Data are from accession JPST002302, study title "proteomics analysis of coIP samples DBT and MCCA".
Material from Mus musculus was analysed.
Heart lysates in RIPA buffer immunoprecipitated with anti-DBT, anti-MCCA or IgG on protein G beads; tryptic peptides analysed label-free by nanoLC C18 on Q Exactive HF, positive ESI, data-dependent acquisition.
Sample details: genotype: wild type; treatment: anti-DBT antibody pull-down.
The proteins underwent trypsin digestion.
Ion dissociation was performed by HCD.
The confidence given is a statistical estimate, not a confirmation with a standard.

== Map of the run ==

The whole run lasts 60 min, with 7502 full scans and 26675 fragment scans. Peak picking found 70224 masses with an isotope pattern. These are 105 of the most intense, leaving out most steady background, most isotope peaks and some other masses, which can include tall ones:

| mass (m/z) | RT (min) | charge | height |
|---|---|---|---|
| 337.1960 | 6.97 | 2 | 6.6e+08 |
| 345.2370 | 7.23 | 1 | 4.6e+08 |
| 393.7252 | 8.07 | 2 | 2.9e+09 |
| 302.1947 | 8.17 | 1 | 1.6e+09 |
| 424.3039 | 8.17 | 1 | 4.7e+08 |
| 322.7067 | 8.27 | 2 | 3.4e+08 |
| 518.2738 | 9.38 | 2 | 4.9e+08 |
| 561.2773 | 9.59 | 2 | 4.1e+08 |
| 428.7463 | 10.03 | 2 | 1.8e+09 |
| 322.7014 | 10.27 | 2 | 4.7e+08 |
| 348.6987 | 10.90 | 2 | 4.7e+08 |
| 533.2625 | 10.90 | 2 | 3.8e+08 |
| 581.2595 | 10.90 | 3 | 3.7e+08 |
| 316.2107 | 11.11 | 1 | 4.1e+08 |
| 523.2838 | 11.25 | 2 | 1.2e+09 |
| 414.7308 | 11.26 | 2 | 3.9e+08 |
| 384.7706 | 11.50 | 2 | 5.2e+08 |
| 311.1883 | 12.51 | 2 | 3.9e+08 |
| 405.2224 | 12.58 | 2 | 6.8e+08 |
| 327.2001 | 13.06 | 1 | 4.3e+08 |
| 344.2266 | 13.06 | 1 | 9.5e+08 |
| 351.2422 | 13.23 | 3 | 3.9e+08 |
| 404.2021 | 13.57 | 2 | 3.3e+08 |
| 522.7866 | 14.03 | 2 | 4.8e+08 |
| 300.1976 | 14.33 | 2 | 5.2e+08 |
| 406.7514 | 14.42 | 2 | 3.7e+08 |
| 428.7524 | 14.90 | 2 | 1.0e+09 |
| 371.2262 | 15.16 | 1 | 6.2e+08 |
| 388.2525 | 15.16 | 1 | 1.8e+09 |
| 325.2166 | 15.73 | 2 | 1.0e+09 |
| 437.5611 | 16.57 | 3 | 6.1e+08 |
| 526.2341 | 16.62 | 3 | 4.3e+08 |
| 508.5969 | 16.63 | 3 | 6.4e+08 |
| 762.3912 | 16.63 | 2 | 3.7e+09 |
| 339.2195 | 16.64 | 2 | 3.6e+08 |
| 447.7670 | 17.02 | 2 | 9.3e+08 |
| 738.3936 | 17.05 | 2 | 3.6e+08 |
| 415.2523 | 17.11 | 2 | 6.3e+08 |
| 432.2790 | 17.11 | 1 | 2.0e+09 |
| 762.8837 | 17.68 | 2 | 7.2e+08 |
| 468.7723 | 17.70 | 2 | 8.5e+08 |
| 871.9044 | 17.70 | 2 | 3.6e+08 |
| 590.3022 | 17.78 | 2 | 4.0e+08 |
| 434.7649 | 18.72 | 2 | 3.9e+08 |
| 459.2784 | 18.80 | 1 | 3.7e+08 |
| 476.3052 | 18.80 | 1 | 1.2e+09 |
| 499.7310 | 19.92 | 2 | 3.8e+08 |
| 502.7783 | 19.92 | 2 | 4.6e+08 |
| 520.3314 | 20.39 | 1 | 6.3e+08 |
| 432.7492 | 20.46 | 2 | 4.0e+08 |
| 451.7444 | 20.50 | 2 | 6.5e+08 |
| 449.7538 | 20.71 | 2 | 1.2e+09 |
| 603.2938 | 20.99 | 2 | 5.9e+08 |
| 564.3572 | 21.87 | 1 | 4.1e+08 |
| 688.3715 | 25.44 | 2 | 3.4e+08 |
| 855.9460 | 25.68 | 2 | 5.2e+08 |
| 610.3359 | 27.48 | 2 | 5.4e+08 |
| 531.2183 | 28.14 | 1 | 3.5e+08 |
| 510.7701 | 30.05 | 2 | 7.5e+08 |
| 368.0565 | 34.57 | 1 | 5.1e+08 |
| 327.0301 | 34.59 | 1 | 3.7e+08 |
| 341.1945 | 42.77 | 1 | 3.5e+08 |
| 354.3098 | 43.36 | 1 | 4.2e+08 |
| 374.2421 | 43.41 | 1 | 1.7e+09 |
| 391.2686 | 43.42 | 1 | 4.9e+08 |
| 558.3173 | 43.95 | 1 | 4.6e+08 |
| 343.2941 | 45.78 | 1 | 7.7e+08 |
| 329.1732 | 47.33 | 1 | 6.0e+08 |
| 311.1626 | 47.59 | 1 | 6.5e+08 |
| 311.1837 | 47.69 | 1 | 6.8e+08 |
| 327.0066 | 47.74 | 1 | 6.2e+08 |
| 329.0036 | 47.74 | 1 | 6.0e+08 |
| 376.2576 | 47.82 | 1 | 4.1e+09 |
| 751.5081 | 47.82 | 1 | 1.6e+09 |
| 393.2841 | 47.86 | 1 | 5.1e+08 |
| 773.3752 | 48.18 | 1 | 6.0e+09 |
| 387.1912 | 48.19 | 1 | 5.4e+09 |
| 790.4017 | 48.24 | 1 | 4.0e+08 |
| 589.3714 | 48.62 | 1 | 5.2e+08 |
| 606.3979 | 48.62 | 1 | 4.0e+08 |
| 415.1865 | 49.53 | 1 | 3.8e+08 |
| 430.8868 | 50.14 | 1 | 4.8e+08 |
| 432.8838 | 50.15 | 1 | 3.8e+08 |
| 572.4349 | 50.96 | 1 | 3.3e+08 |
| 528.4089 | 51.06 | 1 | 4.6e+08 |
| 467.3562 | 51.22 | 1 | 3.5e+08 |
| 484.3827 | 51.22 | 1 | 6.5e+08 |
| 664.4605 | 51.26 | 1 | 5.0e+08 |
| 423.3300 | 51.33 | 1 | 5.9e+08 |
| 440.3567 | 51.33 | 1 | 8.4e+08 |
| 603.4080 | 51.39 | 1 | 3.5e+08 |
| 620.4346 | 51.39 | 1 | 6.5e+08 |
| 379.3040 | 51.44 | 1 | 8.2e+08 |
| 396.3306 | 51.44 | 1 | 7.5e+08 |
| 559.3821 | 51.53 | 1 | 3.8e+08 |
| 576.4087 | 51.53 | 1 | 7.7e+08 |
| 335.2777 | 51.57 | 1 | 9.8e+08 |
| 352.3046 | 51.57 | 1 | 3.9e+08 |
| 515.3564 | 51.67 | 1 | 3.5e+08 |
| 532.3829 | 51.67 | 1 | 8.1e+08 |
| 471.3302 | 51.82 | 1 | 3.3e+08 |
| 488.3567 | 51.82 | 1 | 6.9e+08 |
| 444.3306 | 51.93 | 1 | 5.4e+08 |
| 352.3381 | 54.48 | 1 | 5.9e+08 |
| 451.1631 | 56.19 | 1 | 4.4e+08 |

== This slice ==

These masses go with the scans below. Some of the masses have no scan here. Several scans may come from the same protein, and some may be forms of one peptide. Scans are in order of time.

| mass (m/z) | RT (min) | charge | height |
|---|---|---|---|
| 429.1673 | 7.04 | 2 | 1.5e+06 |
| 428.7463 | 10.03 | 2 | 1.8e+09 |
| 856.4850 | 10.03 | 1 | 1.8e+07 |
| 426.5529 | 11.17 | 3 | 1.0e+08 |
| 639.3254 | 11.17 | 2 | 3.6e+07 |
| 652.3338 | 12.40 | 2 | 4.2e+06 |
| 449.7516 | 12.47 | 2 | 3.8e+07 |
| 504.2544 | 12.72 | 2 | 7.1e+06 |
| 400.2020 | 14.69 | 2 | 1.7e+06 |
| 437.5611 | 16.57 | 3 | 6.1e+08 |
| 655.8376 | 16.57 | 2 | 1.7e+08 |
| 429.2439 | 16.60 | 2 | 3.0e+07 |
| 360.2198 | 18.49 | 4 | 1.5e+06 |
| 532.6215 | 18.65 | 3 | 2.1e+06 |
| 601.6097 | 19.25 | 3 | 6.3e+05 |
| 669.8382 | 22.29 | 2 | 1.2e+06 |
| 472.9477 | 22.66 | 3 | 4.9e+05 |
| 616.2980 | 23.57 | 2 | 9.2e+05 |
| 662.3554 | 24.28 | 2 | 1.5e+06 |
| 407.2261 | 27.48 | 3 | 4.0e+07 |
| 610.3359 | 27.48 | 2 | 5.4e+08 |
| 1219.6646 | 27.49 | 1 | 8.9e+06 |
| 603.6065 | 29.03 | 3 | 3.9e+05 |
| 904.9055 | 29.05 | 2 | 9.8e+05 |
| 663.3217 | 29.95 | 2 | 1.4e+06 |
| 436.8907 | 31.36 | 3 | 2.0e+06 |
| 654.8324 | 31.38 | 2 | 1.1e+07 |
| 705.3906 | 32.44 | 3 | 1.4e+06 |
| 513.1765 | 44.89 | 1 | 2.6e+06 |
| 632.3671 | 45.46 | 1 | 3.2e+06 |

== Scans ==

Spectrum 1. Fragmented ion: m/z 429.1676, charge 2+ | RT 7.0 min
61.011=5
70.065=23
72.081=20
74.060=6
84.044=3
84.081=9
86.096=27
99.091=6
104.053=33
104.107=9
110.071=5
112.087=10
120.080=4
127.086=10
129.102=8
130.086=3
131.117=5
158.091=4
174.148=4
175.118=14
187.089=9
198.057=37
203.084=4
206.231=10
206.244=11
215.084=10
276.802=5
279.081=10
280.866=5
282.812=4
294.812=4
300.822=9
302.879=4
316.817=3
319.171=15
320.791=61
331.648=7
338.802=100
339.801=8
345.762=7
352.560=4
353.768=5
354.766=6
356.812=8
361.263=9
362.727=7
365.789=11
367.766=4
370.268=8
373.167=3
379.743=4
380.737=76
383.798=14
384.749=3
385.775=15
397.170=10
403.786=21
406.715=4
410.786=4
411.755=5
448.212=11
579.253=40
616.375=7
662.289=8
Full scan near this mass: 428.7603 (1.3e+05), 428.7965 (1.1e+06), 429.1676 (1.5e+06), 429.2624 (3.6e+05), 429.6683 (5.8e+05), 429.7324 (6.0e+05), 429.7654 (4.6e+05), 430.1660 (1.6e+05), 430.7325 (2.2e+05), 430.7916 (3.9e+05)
Candidate: M(ox)MMQ(deam)SGR
Confidence in the match: 40%
Close rivals: MM(ox)MQ(deam)SGR (prob. 25%)
Protein: ADP/ATP translocase 1 (Slc25a4, P48962) (or a close relative), if the peptide is right
Peak identities for the leading candidate:
579.253 y5
104.053 imm(M)
319.171 y3
175.118 y1
448.212 y4
112.087 imm(R-NH3)
215.084 b2-CH4SO
279.081 b2
397.170 parent-CH4SO²⁺
158.091 y1-NH3

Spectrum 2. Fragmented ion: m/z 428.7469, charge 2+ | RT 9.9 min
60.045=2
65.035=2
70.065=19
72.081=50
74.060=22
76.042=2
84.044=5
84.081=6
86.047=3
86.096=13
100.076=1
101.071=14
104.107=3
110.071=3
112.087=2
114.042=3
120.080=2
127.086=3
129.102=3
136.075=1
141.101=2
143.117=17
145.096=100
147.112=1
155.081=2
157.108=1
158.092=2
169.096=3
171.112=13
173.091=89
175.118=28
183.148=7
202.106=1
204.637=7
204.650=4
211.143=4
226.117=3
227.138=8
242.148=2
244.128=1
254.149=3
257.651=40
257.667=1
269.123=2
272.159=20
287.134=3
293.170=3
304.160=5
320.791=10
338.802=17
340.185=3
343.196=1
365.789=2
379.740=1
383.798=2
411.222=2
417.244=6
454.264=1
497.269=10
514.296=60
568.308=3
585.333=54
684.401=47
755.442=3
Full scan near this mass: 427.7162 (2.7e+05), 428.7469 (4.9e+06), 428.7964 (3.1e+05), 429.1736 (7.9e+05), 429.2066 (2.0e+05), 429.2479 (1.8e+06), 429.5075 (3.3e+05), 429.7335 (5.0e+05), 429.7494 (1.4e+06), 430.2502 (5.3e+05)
Candidate: TAVAPIER
Confidence in the match: 99%
Protein: ADP/ATP translocase 1 (Slc25a4, P48962) (or a close relative)
Peak identities:
145.096 a2
173.091 b2
514.296 y4
585.333 y5
72.081 imm(V)
684.401 y6
257.651 y4²⁺
175.118 y1
74.060 a1
272.159 b3
70.065 imm(P)
143.117 int(AV-CO)
86.096 imm(L/I)
171.112 int(AV)
497.269 y4-NH3
183.148 int(PI-CO)
417.244 y3
304.160 y2
84.044 imm(E-H2O)
211.143 int(PI)
287.134 y2-NH3
254.149 b3-H2O
293.170 y5²⁺
755.442 y7
568.308 y5-NH3
340.185 int(PIE)
169.096 int(AP)
112.087 imm(R-NH3)
141.101 int(AP-CO)
158.092 y1-NH3
155.081 b2-H2O
411.222 int(APIE)
242.148 int(AVA)
157.108 y1-H2O
343.196 b4

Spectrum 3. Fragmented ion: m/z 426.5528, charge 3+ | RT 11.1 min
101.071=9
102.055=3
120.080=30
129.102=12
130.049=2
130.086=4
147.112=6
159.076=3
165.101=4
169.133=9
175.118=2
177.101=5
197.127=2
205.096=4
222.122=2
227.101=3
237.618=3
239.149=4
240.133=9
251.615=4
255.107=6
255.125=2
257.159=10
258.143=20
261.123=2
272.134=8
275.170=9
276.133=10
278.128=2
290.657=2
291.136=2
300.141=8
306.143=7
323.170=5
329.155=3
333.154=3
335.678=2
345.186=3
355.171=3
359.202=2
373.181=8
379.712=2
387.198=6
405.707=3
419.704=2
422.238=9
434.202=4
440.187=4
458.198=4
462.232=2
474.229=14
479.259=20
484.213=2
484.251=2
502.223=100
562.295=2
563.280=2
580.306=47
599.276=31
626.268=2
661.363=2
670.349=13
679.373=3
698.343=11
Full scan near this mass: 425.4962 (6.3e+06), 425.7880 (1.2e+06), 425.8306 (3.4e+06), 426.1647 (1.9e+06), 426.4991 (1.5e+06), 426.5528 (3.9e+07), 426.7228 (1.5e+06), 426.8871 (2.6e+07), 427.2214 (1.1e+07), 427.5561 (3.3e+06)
Candidate: DRTEPVTGFQK
Confidence in the match: 99%
Protein: Lipoamide acyltransferase component of branched-chain alpha-keto acid dehydrogenase complex, mitochondrial (Dbt, P53395)
Peak identities:
502.223 b4
580.306 y5
599.276 b5
120.080 imm(F)
479.259 y4
258.143 y2-NH3
474.229 a4
670.349 a6
129.102 y1-H2O
698.343 b6
257.159 y2-H2O
276.133 int(FQ)
169.133 int(PV-CO)
101.071 imm(Q)
275.170 y2
422.238 y3
240.133 y4²⁺
373.181 b3
300.141 b5²⁺
272.134 b2
306.143 int(TGF)
255.107 b2-NH3
387.198 int(RTE)
147.112 y1
177.101 int(GF-CO)
434.202 int(TGFQ)
130.086 y1-NH3
205.096 int(GF)
251.615 b4²⁺
679.373 y6
159.076 int(TG)
102.055 imm(E)
227.101 int(EP)
333.154 int(GFQ)
345.186 a3
355.171 b3-H2O
484.213 b4-H2O
563.280 y5-NH3
562.295 y5-H2O
290.657 y5²⁺
291.136 b5-H2O²⁺
661.363 y6-H2O
484.251 int(RTEP)
462.232 y4-NH3
379.712 y7-H2O²⁺
197.127 int(PV)
419.704 b8-H2O²⁺

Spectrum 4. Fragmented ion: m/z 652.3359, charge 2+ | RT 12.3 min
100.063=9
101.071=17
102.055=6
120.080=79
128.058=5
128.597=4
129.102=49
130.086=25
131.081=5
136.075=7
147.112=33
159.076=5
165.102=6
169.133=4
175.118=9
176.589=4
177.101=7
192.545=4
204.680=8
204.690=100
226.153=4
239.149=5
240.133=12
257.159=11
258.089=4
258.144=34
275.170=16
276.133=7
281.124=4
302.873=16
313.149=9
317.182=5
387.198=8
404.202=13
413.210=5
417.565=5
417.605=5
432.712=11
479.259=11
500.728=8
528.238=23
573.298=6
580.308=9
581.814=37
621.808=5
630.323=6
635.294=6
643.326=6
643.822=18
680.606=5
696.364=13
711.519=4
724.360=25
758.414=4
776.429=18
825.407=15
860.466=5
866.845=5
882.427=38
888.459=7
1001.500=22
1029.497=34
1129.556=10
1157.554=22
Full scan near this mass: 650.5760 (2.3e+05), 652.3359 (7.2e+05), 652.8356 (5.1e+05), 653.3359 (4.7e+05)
Relative to scan 3, the neutral mass is about 26.02 Da heavier. The peaks in common include that scan's y1, y2, y4 and y5. Shifted by that mass, divided by the ion's charge: that scan's b4 to 528.238, b5²⁺ to 313.149, b6 to 724.360.
Candidate: (+26)-DRTEPVTGFQK
Confidence in the match: 70%
Protein: Lipoamide acyltransferase component of branched-chain alpha-keto acid dehydrogenase complex, mitochondrial (Dbt, P53395), if the peptide is right
Peak identities:
120.080 imm(F)
129.102 y1-H2O
882.427 b8
581.814 y10²⁺
258.144 y2-NH3
1029.497 b9
147.112 y1
724.360 b6
130.086 y1-NH3
528.238 b4
1001.500 a9
1157.554 b10
776.429 y7
643.822 parent-NH3²⁺
101.071 imm(Q)
275.170 y2
825.407 b7
696.364 a6
404.202 b7-H2O²⁺
479.259 y4
432.712 b8-H2O²⁺
257.159 y2-H2O
1129.556 a10
580.308 y5
313.149 b5²⁺
387.198 int(RTE)
276.133 int(FQ)
643.326 parent-H2O²⁺
573.298 y10-NH3²⁺
630.323 int(PVTGFQ)
102.055 imm(E)
159.076 int(TG)
131.081 int(TG-CO)
413.210 b7²⁺
758.414 y7-H2O
281.124 b2-NH3

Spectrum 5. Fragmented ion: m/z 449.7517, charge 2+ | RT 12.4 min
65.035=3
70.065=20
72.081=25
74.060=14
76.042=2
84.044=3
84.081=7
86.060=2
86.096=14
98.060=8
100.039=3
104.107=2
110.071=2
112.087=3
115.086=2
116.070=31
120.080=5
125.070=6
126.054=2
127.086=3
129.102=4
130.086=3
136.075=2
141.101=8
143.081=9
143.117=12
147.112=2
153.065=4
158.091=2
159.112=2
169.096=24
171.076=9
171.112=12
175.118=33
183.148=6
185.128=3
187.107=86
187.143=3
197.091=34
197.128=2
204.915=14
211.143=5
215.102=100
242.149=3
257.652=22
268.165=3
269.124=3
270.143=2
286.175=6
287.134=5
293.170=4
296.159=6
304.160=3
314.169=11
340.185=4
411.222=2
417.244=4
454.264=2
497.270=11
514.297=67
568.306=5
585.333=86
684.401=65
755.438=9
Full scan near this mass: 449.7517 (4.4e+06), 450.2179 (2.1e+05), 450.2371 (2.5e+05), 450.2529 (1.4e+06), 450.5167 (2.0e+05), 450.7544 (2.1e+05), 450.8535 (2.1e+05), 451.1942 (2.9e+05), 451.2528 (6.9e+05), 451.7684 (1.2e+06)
Against scan 2, this peptide measures about 42.01 Da heavier. The peaks in common include that scan's y2, y3, y4, y4²⁺, y5, y5²⁺, y6 and y7. Moved by the same mass: that scan's b2 to 215.102, b3 to 314.169.
Candidate: (ac)-TAVAPIER
Confidence in the match: 85%
Protein: ADP/ATP translocase 1 (Slc25a4, P48962) (or a close relative)
Peak identities:
215.102 b2
187.107 a2
585.333 y5
514.297 y4
684.401 y6
197.091 b2-H2O
175.118 y1
116.070 a1
72.081 imm(V)
169.096 int(AP)
257.652 y4²⁺
70.065 imm(P)
74.060 imm(T)
86.096 imm(L/I)
171.112 int(AV)
143.117 int(AV-CO)
314.169 b3
497.270 y4-NH3
755.438 y7
141.101 int(AP-CO)
183.148 int(PI-CO)
286.175 a3
296.159 b3-H2O
287.134 y2-NH3
211.143 int(PI)
568.306 y5-NH3
417.244 y3
293.170 y5²⁺
340.185 int(PIE)
84.044 imm(E-H2O)
268.165 int(VAP)
112.087 imm(R-NH3)
304.160 y2
242.149 int(AVA)
411.222 int(APIE)
158.091 y1-NH3

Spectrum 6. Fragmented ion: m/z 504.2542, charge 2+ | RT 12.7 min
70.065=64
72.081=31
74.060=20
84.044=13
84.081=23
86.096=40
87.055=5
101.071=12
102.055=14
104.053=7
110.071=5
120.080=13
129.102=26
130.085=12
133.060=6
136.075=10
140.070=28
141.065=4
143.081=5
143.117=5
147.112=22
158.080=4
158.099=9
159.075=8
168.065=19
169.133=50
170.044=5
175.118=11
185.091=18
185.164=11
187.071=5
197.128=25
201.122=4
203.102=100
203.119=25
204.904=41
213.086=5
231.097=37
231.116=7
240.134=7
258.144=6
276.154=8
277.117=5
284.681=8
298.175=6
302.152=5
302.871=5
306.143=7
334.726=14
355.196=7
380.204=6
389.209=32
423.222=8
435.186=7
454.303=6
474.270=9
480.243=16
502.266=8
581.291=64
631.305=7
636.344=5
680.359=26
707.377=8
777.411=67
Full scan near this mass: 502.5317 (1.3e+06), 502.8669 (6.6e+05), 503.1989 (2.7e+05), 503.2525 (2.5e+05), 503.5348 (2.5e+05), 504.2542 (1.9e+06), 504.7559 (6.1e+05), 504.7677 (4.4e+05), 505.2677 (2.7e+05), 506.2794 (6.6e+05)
Candidate: TEPVTGFQ(deam)K
Confidence in the match: 99%
Protein: Lipoamide acyltransferase component of branched-chain alpha-keto acid dehydrogenase complex, mitochondrial (Dbt, P53395)
Peak identities:
203.102 a2
777.411 y7
581.291 y5
70.065 imm(P)
169.133 int(PV-CO)
231.097 b2
389.209 y7²⁺
72.081 imm(V)
680.359 y6
129.102 y1-H2O
197.128 int(PV)
84.081 imm(K-NH3)
147.112 y1
74.060 a1
480.243 y4
102.055 imm(E)
84.044 imm(E-H2O)
120.080 imm(F)
130.085 y1-NH3
159.075 int(TG)
276.154 y2
502.266 int(PVTGF)
423.222 y3
306.143 int(TGF)
355.196 int(PVTG)
631.305 int(PVTGFQ(deam))
435.186 int(TGFQ(deam))
258.144 y2-H2O
298.175 int(PVT)
380.204 y7-H2O²⁺
277.117 int(FQ(deam))
213.086 b2-H2O
141.065 int(TG-H2O)
201.122 int(VT)

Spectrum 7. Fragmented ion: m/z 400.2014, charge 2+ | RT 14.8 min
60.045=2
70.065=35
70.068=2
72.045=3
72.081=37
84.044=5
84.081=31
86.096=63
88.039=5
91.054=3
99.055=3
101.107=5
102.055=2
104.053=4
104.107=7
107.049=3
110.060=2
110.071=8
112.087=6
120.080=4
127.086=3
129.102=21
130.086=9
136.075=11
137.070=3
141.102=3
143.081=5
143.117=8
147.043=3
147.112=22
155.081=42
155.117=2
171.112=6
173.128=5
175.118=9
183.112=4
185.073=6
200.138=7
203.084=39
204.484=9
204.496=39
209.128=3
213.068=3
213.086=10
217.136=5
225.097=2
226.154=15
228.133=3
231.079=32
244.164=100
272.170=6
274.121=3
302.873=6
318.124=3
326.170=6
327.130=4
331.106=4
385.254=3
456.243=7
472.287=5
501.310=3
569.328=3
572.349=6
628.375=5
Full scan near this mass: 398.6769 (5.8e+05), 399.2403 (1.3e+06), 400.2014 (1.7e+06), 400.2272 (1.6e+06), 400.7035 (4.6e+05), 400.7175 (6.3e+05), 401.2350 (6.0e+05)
Candidate: (+26)-GM(ox)LPDPK
Confidence in the match: 90%
Protein: ADP/ATP translocase 1 (Slc25a4, P48962) (or a close relative)
Peak identities:
244.164 y2
86.096 imm(L/I)
203.084 a2
70.065 imm(P)
231.079 b2
84.081 imm(K-NH3)
147.112 y1
129.102 y1-H2O
226.154 y2-H2O
213.086 int(PD)
130.086 y1-NH3
456.243 y4
326.170 int(LPD)
88.039 imm(D)
101.107 imm(K)
84.044 b1
104.053 imm(M)
213.068 b2-H2O
569.328 y5

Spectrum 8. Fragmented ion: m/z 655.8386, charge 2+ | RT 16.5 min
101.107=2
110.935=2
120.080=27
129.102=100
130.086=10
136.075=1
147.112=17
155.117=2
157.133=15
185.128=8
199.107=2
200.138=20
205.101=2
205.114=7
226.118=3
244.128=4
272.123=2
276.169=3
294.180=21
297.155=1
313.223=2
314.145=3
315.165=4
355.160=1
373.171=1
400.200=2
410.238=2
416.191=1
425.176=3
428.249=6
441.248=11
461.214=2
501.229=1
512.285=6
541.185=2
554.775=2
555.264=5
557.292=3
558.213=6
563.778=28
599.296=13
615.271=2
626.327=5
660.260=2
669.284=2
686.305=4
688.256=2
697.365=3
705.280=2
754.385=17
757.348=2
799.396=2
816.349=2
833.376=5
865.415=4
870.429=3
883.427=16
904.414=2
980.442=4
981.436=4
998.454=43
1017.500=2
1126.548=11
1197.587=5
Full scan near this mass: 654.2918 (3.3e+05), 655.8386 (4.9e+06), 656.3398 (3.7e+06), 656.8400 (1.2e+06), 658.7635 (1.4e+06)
Candidate: IAKDEGANAFFK
Confidence in the match: 99%
Protein: ADP/ATP translocase 1 (Slc25a4, P48962)
Peak identities:
129.102 y1-H2O
998.454 y9
563.778 y10²⁺
120.080 imm(F)
294.180 y2
200.138 int(AK)
147.112 y1
754.385 y7
883.427 y8
157.133 a2
599.296 y11²⁺
1126.548 y10
441.248 y3
130.086 y1-NH3
185.128 b2
428.249 b4
512.285 y4
555.264 y10-NH3²⁺
1197.587 y11
626.327 y5
315.165 int(AKD)
244.128 int(KD)
865.415 y8-H2O
981.436 y9-NH3
980.442 y9-H2O
870.429 b9
276.169 y2-H2O
697.365 y6
314.145 int(GANA)
557.292 b5
1017.500 b10
410.238 b4-H2O
101.107 imm(K)
799.396 b8
400.200 b8²⁺
554.775 y10-H2O²⁺
313.223 b3
355.160 int(KDE-H2O)
373.171 int(KDE)

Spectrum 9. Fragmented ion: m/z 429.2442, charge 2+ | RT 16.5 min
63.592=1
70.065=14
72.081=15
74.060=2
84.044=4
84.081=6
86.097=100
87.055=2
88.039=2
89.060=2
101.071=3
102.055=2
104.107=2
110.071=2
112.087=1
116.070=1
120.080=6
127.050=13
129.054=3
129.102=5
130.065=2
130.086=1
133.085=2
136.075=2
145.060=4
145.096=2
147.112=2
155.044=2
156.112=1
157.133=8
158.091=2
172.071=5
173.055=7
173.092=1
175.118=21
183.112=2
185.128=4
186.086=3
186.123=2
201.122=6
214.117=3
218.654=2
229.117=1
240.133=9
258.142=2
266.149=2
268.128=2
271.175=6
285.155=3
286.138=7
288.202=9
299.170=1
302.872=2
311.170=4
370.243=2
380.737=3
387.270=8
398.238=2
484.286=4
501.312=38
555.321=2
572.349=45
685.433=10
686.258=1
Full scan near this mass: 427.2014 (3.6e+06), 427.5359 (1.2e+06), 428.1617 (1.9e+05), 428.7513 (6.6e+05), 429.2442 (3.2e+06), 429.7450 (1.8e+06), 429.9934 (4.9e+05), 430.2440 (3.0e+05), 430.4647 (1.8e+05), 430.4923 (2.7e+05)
Candidate: GN(deam)LANVIR
Confidence in the match: 98%
Protein: ADP/ATP translocase 1 (Slc25a4, P48962) (or a close relative)
Peak identities:
86.097 imm(L/I)
572.349 y5
501.312 y4
175.118 y1
72.081 imm(V)
685.433 y6
288.202 y2
157.133 int(LA-CO)
387.270 y3
286.138 b3
173.055 b2
271.175 y2-NH3
201.122 int(N(deam)L-CO)
185.128 int(LA)
145.060 a2
484.286 y4-NH3
285.155 int(ANV)
186.086 int(AN)
214.117 int(NV)
555.321 y5-NH3
370.243 y3-NH3
87.055 imm(N)
268.128 b3-H2O
158.091 y1-NH3
258.142 a3
186.123 int(NV-CO)
155.044 b2-H2O
398.238 int(LANV)
299.170 int(LAN)
229.117 int(N(deam)L)
112.087 imm(R-NH3)

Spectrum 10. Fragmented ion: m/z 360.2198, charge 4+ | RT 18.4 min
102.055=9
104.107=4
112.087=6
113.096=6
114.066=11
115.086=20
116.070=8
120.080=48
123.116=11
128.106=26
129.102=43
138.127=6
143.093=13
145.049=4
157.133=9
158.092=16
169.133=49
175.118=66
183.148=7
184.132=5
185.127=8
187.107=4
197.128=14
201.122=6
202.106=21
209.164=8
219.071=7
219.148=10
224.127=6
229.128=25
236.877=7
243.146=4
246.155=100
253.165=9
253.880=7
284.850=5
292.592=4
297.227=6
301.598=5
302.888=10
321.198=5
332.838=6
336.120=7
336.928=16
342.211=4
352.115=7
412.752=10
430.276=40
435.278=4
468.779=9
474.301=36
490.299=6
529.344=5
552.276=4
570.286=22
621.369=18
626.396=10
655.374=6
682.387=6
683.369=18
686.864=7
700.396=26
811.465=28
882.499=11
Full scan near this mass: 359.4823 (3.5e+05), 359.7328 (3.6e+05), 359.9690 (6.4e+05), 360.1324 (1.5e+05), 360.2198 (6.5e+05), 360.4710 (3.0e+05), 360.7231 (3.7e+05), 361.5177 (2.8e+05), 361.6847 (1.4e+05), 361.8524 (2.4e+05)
Candidate: LREELK(carb)PVALAR
Confidence in the match: 30%
Close rivals: (carb)-LREELKPVALAR (prob. 5%)
Protein: Lipoamide acyltransferase component of branched-chain alpha-keto acid dehydrogenase complex, mitochondrial (Dbt, P53395), if the peptide is right
Peak identities for the leading candidate:
246.155 y2
175.118 y1
430.276 y4
229.128 y2-NH3
158.092 y1-NH3
626.396 y6
102.055 imm(E)
253.165 b2-NH3
112.087 imm(R-NH3)
529.344 y5
342.211 y3-NH3

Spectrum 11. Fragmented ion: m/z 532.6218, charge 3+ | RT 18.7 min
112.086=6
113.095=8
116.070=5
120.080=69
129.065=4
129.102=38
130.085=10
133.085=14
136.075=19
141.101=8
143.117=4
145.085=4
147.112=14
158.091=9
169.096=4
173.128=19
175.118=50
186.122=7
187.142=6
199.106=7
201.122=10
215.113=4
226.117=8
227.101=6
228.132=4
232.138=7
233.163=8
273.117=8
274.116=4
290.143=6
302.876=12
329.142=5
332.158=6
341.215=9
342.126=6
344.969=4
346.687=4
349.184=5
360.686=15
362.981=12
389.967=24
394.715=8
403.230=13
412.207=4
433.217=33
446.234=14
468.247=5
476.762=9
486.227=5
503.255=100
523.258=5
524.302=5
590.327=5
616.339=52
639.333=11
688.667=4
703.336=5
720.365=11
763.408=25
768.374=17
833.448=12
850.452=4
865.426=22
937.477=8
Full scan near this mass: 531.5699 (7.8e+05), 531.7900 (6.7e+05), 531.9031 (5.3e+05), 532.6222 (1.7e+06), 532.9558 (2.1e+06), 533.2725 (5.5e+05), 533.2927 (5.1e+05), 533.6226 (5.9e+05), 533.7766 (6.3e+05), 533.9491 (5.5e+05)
Candidate: DKYK(cam)QIFLGGVDR
Confidence in the match: 65%
Close rivals: DK(cam)YKQIFLGGVDR (prob. 5%)
Protein: ADP/ATP translocase 1 (Slc25a4, P48962), if the peptide is right
Peak identities for the leading candidate:
503.255 y5
120.080 imm(F)
616.339 y6
175.118 y1
763.408 y7
136.075 imm(Y)
360.686 b5²⁺
446.234 y4
833.448 b6
720.365 b5
158.091 y1-NH3
226.117 b2-H2O
273.117 y2-NH3
290.143 y2
227.101 b2-NH3
112.086 imm(R-NH3)
349.184 int(YK(cam))
590.327 int(YK(cam)QI)
703.336 b5-NH3
486.227 y5-NH3
329.142 int(GGVD)
228.132 int(LGG)

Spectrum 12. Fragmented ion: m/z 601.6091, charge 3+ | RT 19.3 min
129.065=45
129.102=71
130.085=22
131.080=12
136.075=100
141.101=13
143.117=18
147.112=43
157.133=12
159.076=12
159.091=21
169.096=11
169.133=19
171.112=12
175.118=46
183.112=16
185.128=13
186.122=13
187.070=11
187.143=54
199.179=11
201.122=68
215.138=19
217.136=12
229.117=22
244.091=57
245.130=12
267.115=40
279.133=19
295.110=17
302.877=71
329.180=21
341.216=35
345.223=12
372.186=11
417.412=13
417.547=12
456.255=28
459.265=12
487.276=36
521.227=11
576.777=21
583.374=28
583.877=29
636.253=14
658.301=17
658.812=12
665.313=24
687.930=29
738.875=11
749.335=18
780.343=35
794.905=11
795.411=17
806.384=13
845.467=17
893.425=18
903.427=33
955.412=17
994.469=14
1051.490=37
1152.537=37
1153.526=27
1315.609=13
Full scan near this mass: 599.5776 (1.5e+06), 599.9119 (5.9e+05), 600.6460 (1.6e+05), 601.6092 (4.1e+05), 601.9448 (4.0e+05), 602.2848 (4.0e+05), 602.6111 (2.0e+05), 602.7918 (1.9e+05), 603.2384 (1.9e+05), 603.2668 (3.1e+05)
Candidate: GADIMYTGTLDC(cam)W(ox)RK
Confidence in the match: 75%
Protein: ADP/ATP translocase 1 (Slc25a4, P48962), if the peptide is right
Peak identities:
136.075 imm(Y)
129.102 y1-H2O
244.091 b3
129.065 b2
147.112 y1
1152.537 y9
1051.490 y8
487.276 y3-H2O
780.343 y5
665.313 y4
130.085 y1-NH3
159.091 imm(W)
576.777 y9²⁺
893.425 y6
658.301 y10²⁺
994.469 y7
1315.609 y10

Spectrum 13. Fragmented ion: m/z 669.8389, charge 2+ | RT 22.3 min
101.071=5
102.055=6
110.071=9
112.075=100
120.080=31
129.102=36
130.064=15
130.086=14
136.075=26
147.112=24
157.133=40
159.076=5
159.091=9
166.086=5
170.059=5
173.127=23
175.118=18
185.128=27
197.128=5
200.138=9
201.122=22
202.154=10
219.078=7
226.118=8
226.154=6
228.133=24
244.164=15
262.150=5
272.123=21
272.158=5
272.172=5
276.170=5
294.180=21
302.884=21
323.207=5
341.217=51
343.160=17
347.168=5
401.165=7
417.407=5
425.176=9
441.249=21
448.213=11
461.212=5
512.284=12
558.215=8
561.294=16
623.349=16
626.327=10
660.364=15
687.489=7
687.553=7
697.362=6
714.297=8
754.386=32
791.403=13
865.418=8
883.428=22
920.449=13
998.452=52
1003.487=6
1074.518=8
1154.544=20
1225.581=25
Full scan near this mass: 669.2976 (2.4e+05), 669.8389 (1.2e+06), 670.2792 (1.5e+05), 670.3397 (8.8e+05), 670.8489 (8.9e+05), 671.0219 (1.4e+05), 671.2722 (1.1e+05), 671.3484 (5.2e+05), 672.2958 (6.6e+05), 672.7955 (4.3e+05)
Compared with scan 8, this peptide measures about 28.00 Da heavier. The peaks in common include that scan's y2, y3, y4, y5, y6, y7, y8 and y9. Shifted by that mass: that scan's b3 to 341.217, y10 to 1154.544, y11 to 1225.581.
Candidate: IAK(fo)DEGANAFFK
Confidence in the match: 90%
Protein: ADP/ATP translocase 1 (Slc25a4, P48962)
Peak identities:
998.452 y9
341.217 b3
157.133 a2
129.102 y1-H2O
754.386 y7
120.080 imm(F)
185.128 b2
1225.581 y11
228.133 int(AK(fo))
147.112 y1
883.428 y8
294.180 y2
441.249 y3
272.123 int(K(fo)D)
1154.544 y10
343.160 int(AK(fo)D)
130.086 y1-NH3
512.284 y4
626.327 y5
200.138 int(AK(fo)-CO)
865.418 y8-H2O
401.165 int(K(fo)DE)
697.362 y6
102.055 imm(E)
276.170 y2-H2O
323.207 b3-H2O

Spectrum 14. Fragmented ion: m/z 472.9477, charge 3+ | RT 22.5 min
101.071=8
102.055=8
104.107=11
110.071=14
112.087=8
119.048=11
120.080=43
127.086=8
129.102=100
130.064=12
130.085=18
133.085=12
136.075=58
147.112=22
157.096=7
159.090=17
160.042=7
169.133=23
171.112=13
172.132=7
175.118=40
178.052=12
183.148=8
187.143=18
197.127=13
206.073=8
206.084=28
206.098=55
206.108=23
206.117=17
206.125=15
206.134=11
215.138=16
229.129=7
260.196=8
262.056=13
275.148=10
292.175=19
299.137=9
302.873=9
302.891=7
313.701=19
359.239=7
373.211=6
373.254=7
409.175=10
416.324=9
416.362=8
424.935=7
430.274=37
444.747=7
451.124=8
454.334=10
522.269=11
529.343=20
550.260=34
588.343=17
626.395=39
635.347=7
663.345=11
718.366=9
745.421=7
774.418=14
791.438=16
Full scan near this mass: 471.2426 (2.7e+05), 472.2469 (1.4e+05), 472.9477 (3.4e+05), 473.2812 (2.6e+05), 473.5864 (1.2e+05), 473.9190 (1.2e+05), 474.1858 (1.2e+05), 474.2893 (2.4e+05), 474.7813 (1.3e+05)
Candidate: LREELKPVALAR with a sodium ion in place of a proton (+21.982 Da) (unlocalised)
Confidence in the match: 90%
Protein: Lipoamide acyltransferase component of branched-chain alpha-keto acid dehydrogenase complex, mitochondrial (Dbt, P53395)
Peak identities:
175.118 y1
626.395 y6
430.274 y4
550.260 b4
529.343 y5
313.701 y6²⁺
791.438 b6
663.345 b5
112.087 imm(R-NH3)
102.055 imm(E)
127.086 b2-NH3²⁺
635.347 a5
444.747 b7²⁺
229.129 y2-NH3
359.239 y3

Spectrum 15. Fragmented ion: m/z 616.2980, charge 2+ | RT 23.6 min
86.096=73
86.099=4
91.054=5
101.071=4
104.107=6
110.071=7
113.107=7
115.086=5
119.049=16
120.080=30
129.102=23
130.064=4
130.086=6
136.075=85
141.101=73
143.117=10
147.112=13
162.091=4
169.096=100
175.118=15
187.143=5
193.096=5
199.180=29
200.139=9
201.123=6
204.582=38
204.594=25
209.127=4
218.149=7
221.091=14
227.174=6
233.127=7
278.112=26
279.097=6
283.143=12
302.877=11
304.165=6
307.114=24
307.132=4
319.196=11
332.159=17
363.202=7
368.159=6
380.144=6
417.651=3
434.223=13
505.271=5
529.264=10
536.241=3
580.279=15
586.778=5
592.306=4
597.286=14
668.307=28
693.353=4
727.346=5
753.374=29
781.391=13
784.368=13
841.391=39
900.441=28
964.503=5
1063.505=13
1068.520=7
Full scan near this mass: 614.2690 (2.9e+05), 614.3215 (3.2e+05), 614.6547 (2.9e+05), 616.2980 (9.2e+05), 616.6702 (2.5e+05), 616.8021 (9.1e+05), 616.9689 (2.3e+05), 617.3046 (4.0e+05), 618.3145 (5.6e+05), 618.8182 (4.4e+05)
Candidate: (+26)-AAYFGVYDTAK
Confidence in the match: 85%
Protein: ADP/ATP translocase 1 (Slc25a4, P48962)
Peak identities:
169.096 b2
136.075 imm(Y)
141.101 a2
120.080 imm(F)
753.374 y7
900.441 y8
129.102 y1-H2O
332.159 b3
597.286 y5
1063.505 y9
147.112 y1
434.223 y4
319.196 y3
200.139 y2-H2O
218.149 y2
130.086 y1-NH3
279.097 int(YD)
380.144 int(YDT)
368.159 int(YFG)
201.123 y2-NH3
304.165 a3

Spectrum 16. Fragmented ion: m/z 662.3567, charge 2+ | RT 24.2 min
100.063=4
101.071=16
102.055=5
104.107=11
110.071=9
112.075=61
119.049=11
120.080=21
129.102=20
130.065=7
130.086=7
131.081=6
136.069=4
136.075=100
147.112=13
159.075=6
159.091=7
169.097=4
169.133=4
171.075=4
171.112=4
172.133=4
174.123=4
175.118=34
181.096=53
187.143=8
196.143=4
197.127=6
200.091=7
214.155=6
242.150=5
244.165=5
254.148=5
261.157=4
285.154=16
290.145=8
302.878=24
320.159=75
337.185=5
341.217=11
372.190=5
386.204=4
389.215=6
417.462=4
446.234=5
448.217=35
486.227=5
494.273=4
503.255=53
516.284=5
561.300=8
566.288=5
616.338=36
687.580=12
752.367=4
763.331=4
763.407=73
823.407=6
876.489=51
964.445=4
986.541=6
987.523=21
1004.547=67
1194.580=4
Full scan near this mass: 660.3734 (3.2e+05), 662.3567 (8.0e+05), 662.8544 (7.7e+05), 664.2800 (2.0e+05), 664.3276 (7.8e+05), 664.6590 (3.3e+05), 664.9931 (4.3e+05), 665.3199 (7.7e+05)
Candidate: YK(fo)QIFLGGVDR
Confidence in the match: 90%
Protein: ADP/ATP translocase 1 (Slc25a4, P48962)
Peak identities:
136.075 imm(Y)
320.159 b2
763.407 y7
1004.547 y9
503.255 y5
876.489 y8
616.338 y6
448.217 b3
175.118 y1
987.523 y9-NH3
120.080 imm(F)
101.071 imm(Q)
285.154 int(K(fo)Q)
561.300 b4
290.145 y2
214.155 int(QI-CO)
986.541 y9-H2O
389.215 y3
566.288 b10-H2O²⁺
486.227 y5-NH3
446.234 y4
242.150 int(QI)
372.190 y3-NH3
171.112 int(LG)
261.157 int(IF)

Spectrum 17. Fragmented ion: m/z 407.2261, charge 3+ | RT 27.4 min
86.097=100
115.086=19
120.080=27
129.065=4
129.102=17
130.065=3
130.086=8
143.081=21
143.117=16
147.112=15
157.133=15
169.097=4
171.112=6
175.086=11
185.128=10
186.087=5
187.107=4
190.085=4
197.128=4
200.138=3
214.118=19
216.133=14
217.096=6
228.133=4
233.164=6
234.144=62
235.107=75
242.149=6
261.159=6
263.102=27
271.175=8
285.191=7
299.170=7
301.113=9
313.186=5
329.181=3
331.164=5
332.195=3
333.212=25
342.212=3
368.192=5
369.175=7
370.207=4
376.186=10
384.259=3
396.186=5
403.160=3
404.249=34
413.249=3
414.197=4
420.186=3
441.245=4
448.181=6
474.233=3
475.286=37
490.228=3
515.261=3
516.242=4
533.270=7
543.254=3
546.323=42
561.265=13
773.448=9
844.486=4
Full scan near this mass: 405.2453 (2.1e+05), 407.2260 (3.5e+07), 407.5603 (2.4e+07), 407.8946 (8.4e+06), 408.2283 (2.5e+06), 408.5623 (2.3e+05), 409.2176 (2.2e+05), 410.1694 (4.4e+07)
Candidate: DFLAGGIAAAVSK
Confidence in the match: 99%
Protein: ADP/ATP translocase 1 (Slc25a4, P48962)
Peak identities:
86.097 imm(L/I)
235.107 a2
234.144 y2
546.323 y6
475.286 y5
404.249 y4
263.102 b2
120.080 imm(F)
333.212 y3
143.081 int(AA)
115.086 int(AA-CO)
214.118 int(AAA)
129.102 y1-H2O
143.117 int(GI-CO)
147.112 y1
157.133 int(LA-CO)
216.133 y2-H2O
561.265 b6
376.186 b3
185.128 int(LA)
773.448 y9
130.086 y1-NH3
533.270 a6
299.170 int(LAGG)
171.112 int(GI)
233.164 int(FL-CO)
242.149 int(LAG)
261.159 int(FL)
313.186 int(GIAA)
186.087 int(AGG)
844.486 y10
129.065 int(AG)
169.097 int(VS-H2O)
228.133 int(GGI)
187.107 int(VS)
543.254 b6-H2O
329.181 int(AAVS)
332.195 int(FLA)

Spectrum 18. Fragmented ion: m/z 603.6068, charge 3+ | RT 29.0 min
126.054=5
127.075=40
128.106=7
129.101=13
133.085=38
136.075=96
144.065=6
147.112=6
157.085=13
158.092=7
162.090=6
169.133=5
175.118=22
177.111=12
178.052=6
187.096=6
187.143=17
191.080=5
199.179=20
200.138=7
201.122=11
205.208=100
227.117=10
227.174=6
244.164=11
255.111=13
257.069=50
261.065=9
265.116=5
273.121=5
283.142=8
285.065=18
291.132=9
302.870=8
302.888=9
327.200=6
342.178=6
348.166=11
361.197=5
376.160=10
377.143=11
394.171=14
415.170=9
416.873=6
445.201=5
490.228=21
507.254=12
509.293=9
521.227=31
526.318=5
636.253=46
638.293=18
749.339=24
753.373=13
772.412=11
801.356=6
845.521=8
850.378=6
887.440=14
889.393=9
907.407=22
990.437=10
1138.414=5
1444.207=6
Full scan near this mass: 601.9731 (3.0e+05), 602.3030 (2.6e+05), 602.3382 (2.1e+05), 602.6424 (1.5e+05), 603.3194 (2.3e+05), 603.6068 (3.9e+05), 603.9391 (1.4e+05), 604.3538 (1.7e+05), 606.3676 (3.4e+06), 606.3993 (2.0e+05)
Candidate: KGADIMYTGTLDC(cam)WR, carrying a sodium ion in place of a proton (+21.982 Da) at an undetermined site
Confidence in the match: 90%
Protein: ADP/ATP translocase 1 (Slc25a4, P48962)
Peak identities:
136.075 imm(Y)
636.253 y4
521.227 y3
749.339 y5
907.407 y7
175.118 y1
490.228 b5-NH3
638.293 b6
394.171 b4
507.254 b5
377.143 b4-NH3
376.160 b4-H2O
990.437 y8-H2O
889.393 y7-H2O
158.092 y1-NH3
850.378 y6
801.356 b7
361.197 y2
445.201 y7-H2O²⁺

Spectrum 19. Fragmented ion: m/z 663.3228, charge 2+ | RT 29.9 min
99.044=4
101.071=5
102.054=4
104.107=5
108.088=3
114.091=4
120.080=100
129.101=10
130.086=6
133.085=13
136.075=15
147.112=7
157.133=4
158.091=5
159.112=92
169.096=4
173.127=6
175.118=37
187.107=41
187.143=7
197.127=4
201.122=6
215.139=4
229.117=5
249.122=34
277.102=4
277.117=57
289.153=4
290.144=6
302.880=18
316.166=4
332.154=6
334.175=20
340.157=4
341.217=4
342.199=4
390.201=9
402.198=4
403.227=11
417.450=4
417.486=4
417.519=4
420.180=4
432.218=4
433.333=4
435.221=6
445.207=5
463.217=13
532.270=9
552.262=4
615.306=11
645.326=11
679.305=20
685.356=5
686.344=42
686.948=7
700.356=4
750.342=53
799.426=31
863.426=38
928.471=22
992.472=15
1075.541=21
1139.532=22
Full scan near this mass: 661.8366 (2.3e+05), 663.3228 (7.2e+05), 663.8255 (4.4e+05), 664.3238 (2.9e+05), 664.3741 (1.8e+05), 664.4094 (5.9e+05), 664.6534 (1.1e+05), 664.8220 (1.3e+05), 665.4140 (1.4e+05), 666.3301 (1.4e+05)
Candidate: SVFEIAM(ox)ELN(deam)R
Confidence in the match: 99%
Protein: Lipoamide acyltransferase component of branched-chain alpha-keto acid dehydrogenase complex, mitochondrial (Dbt, P53395)
Peak identities:
120.080 imm(F)
159.112 a2
277.117 int(FE)
750.342 y6
686.344 y6-CH4SO
187.107 b2
863.426 y7
175.118 y1
249.122 int(FE-CO)
799.426 y7-CH4SO
928.471 y8-CH4SO
1139.532 y9
1075.541 y9-CH4SO
679.305 y5
334.175 b3
992.472 y8
463.217 b4
615.306 y5-CH4SO
403.227 y3
532.270 y4
390.201 int(FEI)
290.144 y2
435.221 a4
201.122 int(LN(deam)-CO)
229.117 int(LN(deam))
158.091 y1-NH3
445.207 b4-H2O
102.054 imm(E)
169.096 b2-H2O
340.157 y5²⁺
316.166 b3-H2O
432.218 y7²⁺

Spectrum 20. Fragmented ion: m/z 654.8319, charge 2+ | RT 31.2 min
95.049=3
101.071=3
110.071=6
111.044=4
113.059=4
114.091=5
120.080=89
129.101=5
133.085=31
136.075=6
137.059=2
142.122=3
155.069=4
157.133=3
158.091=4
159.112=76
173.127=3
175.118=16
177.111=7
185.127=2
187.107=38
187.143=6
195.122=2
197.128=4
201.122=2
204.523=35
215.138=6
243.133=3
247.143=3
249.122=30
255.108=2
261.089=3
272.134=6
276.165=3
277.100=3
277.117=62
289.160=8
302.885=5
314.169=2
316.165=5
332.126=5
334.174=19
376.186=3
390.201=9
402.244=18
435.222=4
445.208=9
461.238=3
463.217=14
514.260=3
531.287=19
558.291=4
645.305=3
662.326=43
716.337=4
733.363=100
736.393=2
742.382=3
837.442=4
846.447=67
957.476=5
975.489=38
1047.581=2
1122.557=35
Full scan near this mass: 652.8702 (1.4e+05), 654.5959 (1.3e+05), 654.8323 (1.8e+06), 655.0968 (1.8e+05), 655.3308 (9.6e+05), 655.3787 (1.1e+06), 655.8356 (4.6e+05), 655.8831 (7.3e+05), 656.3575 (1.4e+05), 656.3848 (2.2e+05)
Against scan 19, this peptide measures about 16.98 Da lighter. Shared peaks include scan 19's b2, b3, b4 and y1. Shifted by that mass: scan 19's y5 to 662.326, y6 to 733.363, y7 to 846.447, y8 to 975.489, y9 to 1122.557.
Candidate: SVFEIAMELNR
Confidence in the match: 99%
Protein: Lipoamide acyltransferase component of branched-chain alpha-keto acid dehydrogenase complex, mitochondrial (Dbt, P53395)
Peak identities:
733.363 y6
120.080 imm(F)
159.112 a2
846.447 y7
277.117 int(FE)
662.326 y5
975.489 y8
187.107 b2
1122.557 y9
249.122 int(FE-CO)
531.287 y4
334.174 b3
402.244 y3
175.118 y1
463.217 b4
390.201 int(FEI)
445.208 b4-H2O
289.160 y2
272.134 y2-NH3
215.138 int(EI-CO)
957.476 y8-H2O
316.165 b3-H2O
332.126 int(AME)
435.222 a4
558.291 b5-H2O
158.091 y1-NH3
716.337 y6-NH3
376.186 int(VFE)
157.133 int(IA-CO)
645.305 y5-NH3
261.089 int(ME)
461.238 int(FEIA)
514.260 y4-NH3
243.133 int(EI)
247.143 int(VF)
185.127 int(IA)
314.169 int(EIA)

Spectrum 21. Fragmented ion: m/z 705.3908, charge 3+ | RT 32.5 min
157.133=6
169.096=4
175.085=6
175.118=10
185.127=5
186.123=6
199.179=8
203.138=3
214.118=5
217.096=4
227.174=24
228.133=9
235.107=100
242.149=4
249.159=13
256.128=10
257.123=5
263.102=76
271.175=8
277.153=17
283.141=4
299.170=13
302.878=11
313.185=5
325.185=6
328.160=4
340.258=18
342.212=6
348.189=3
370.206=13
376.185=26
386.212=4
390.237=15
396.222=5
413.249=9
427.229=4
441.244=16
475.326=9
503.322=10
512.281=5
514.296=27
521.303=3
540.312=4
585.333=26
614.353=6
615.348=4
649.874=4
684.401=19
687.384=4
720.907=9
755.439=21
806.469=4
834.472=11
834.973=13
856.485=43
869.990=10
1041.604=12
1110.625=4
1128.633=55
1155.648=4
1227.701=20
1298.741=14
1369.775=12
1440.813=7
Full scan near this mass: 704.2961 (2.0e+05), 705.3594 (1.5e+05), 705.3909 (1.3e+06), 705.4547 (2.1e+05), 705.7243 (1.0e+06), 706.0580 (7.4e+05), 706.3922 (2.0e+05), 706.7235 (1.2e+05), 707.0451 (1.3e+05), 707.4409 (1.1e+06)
Compared with scan 17, the neutral mass is about 894.49 Da heavier. Shared peaks include scan 17's b2 and b3. Shifted by that mass: that scan's y1 to 1041.604 (y9 here), y2 to 1128.633 (y10 here), y3 to 1227.701 (y11 here), y4 to 1298.741 (y12 here), y5 to 1369.775 (y13 here).
Candidate: DFLAGGIAAAVSK(cam)TAVAPIER
Confidence in the match: 90%
Protein: ADP/ATP translocase 1 (Slc25a4, P48962)
Peak identities:
235.107 a2
263.102 b2
1128.633 y10
856.485 y8
514.296 y4
376.185 b3
585.333 y5
755.439 y7
1227.701 y11
684.401 y6
1298.741 y12
834.973 y17²⁺ isotope
299.170 int(LAGG)
1041.604 y9
1369.775 y13
834.472 y17²⁺
175.118 y1
869.990 y18²⁺
228.133 int(GGI)
720.907 y14²⁺
1440.813 y14
157.133 int(LA-CO)
614.353 y11²⁺
185.127 int(LA)
313.185 int(GIAA)
214.118 int(AAA)
169.096 int(AP)
242.149 int(LAG)
649.874 y12²⁺
1110.625 y10-H2O
521.303 y9²⁺
348.189 a3

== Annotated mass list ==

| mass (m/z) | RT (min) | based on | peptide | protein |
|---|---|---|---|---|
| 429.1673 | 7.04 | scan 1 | M(ox)MMQ(deam)SGR (only a guess) | Slc25a4 (or a close relative), if the peptide is right |
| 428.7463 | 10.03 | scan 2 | TAVAPIER | Slc25a4 (or a close relative) |
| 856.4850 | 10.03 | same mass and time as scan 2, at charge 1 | TAVAPIER | Slc25a4 (or a close relative) |
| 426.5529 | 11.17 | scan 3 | DRTEPVTGFQK | Dbt |
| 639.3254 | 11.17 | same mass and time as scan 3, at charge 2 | DRTEPVTGFQK | Dbt |
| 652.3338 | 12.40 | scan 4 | (+26)-DRTEPVTGFQK (uncertain) | Dbt, if the peptide is right |
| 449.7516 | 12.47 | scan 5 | (ac)-TAVAPIER | Slc25a4 (or a close relative) |
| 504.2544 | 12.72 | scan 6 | TEPVTGFQ(deam)K | Dbt |
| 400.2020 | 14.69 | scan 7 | (+26)-GM(ox)LPDPK | Slc25a4 (or a close relative) |
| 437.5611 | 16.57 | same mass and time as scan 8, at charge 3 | IAKDEGANAFFK | Slc25a4 |
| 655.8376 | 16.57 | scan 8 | IAKDEGANAFFK | Slc25a4 |
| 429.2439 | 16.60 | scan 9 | GN(deam)LANVIR | Slc25a4 (or a close relative) |
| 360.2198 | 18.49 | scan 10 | LREELK(carb)PVALAR (only a guess) | Dbt, if the peptide is right |
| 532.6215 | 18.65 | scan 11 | DKYK(cam)QIFLGGVDR (uncertain) | Slc25a4, if the peptide is right |
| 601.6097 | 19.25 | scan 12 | GADIMYTGTLDC(cam)W(ox)RK (uncertain) | Slc25a4, if the peptide is right |
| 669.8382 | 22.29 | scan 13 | IAK(fo)DEGANAFFK | Slc25a4 |
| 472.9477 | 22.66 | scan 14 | LREELKPVALAR, carrying a sodium ion in place of a proton (+21.982 Da) at an undetermined site | Dbt |
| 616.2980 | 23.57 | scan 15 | (+26)-AAYFGVYDTAK | Slc25a4 |
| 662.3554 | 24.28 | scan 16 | YK(fo)QIFLGGVDR | Slc25a4 |
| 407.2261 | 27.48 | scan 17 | DFLAGGIAAAVSK | Slc25a4 |
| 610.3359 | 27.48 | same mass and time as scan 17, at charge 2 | DFLAGGIAAAVSK | Slc25a4 |
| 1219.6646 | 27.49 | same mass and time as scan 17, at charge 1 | DFLAGGIAAAVSK | Slc25a4 |
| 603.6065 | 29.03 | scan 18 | KGADIMYTGTLDC(cam)WR with a sodium ion in place of a proton (+21.982 Da) (unlocalised) | Slc25a4 |
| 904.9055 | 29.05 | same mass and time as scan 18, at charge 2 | KGADIMYTGTLDC(cam)WR and a sodium ion in place of a proton (+21.982 Da), position not fixed by the fragments | Slc25a4 |
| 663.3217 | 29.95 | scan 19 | SVFEIAM(ox)ELN(deam)R | Dbt |
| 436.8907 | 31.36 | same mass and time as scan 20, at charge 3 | SVFEIAMELNR | Dbt |
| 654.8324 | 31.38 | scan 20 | SVFEIAMELNR | Dbt |
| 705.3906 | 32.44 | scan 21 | DFLAGGIAAAVSK(cam)TAVAPIER | Slc25a4 |
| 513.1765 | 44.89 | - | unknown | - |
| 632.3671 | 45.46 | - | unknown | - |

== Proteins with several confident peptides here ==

- Scans 2, 5, 7, 8, 9, 13, 15, 16, 17, 18 and 21: 9 peptides of ADP/ATP translocase 1 (Slc25a4, P48962). These scans cover residues 11-31, 73-80, 95-105, 189-206, 245-259 and 261-272 of its 298 residues. 3 of the peptides could also come from a close relative. Scans 1, 11 and 12 may belong here too.
- Scans 3, 6, 14, 19 and 20: 4 peptides of Lipoamide acyltransferase component of branched-chain alpha-keto acid dehydrogenase complex, mitochondrial (Dbt, P53395). These scans cover residues 251-261, 290-301 and 366-376 of its 482 residues. Scans 4 and 10 may belong here too.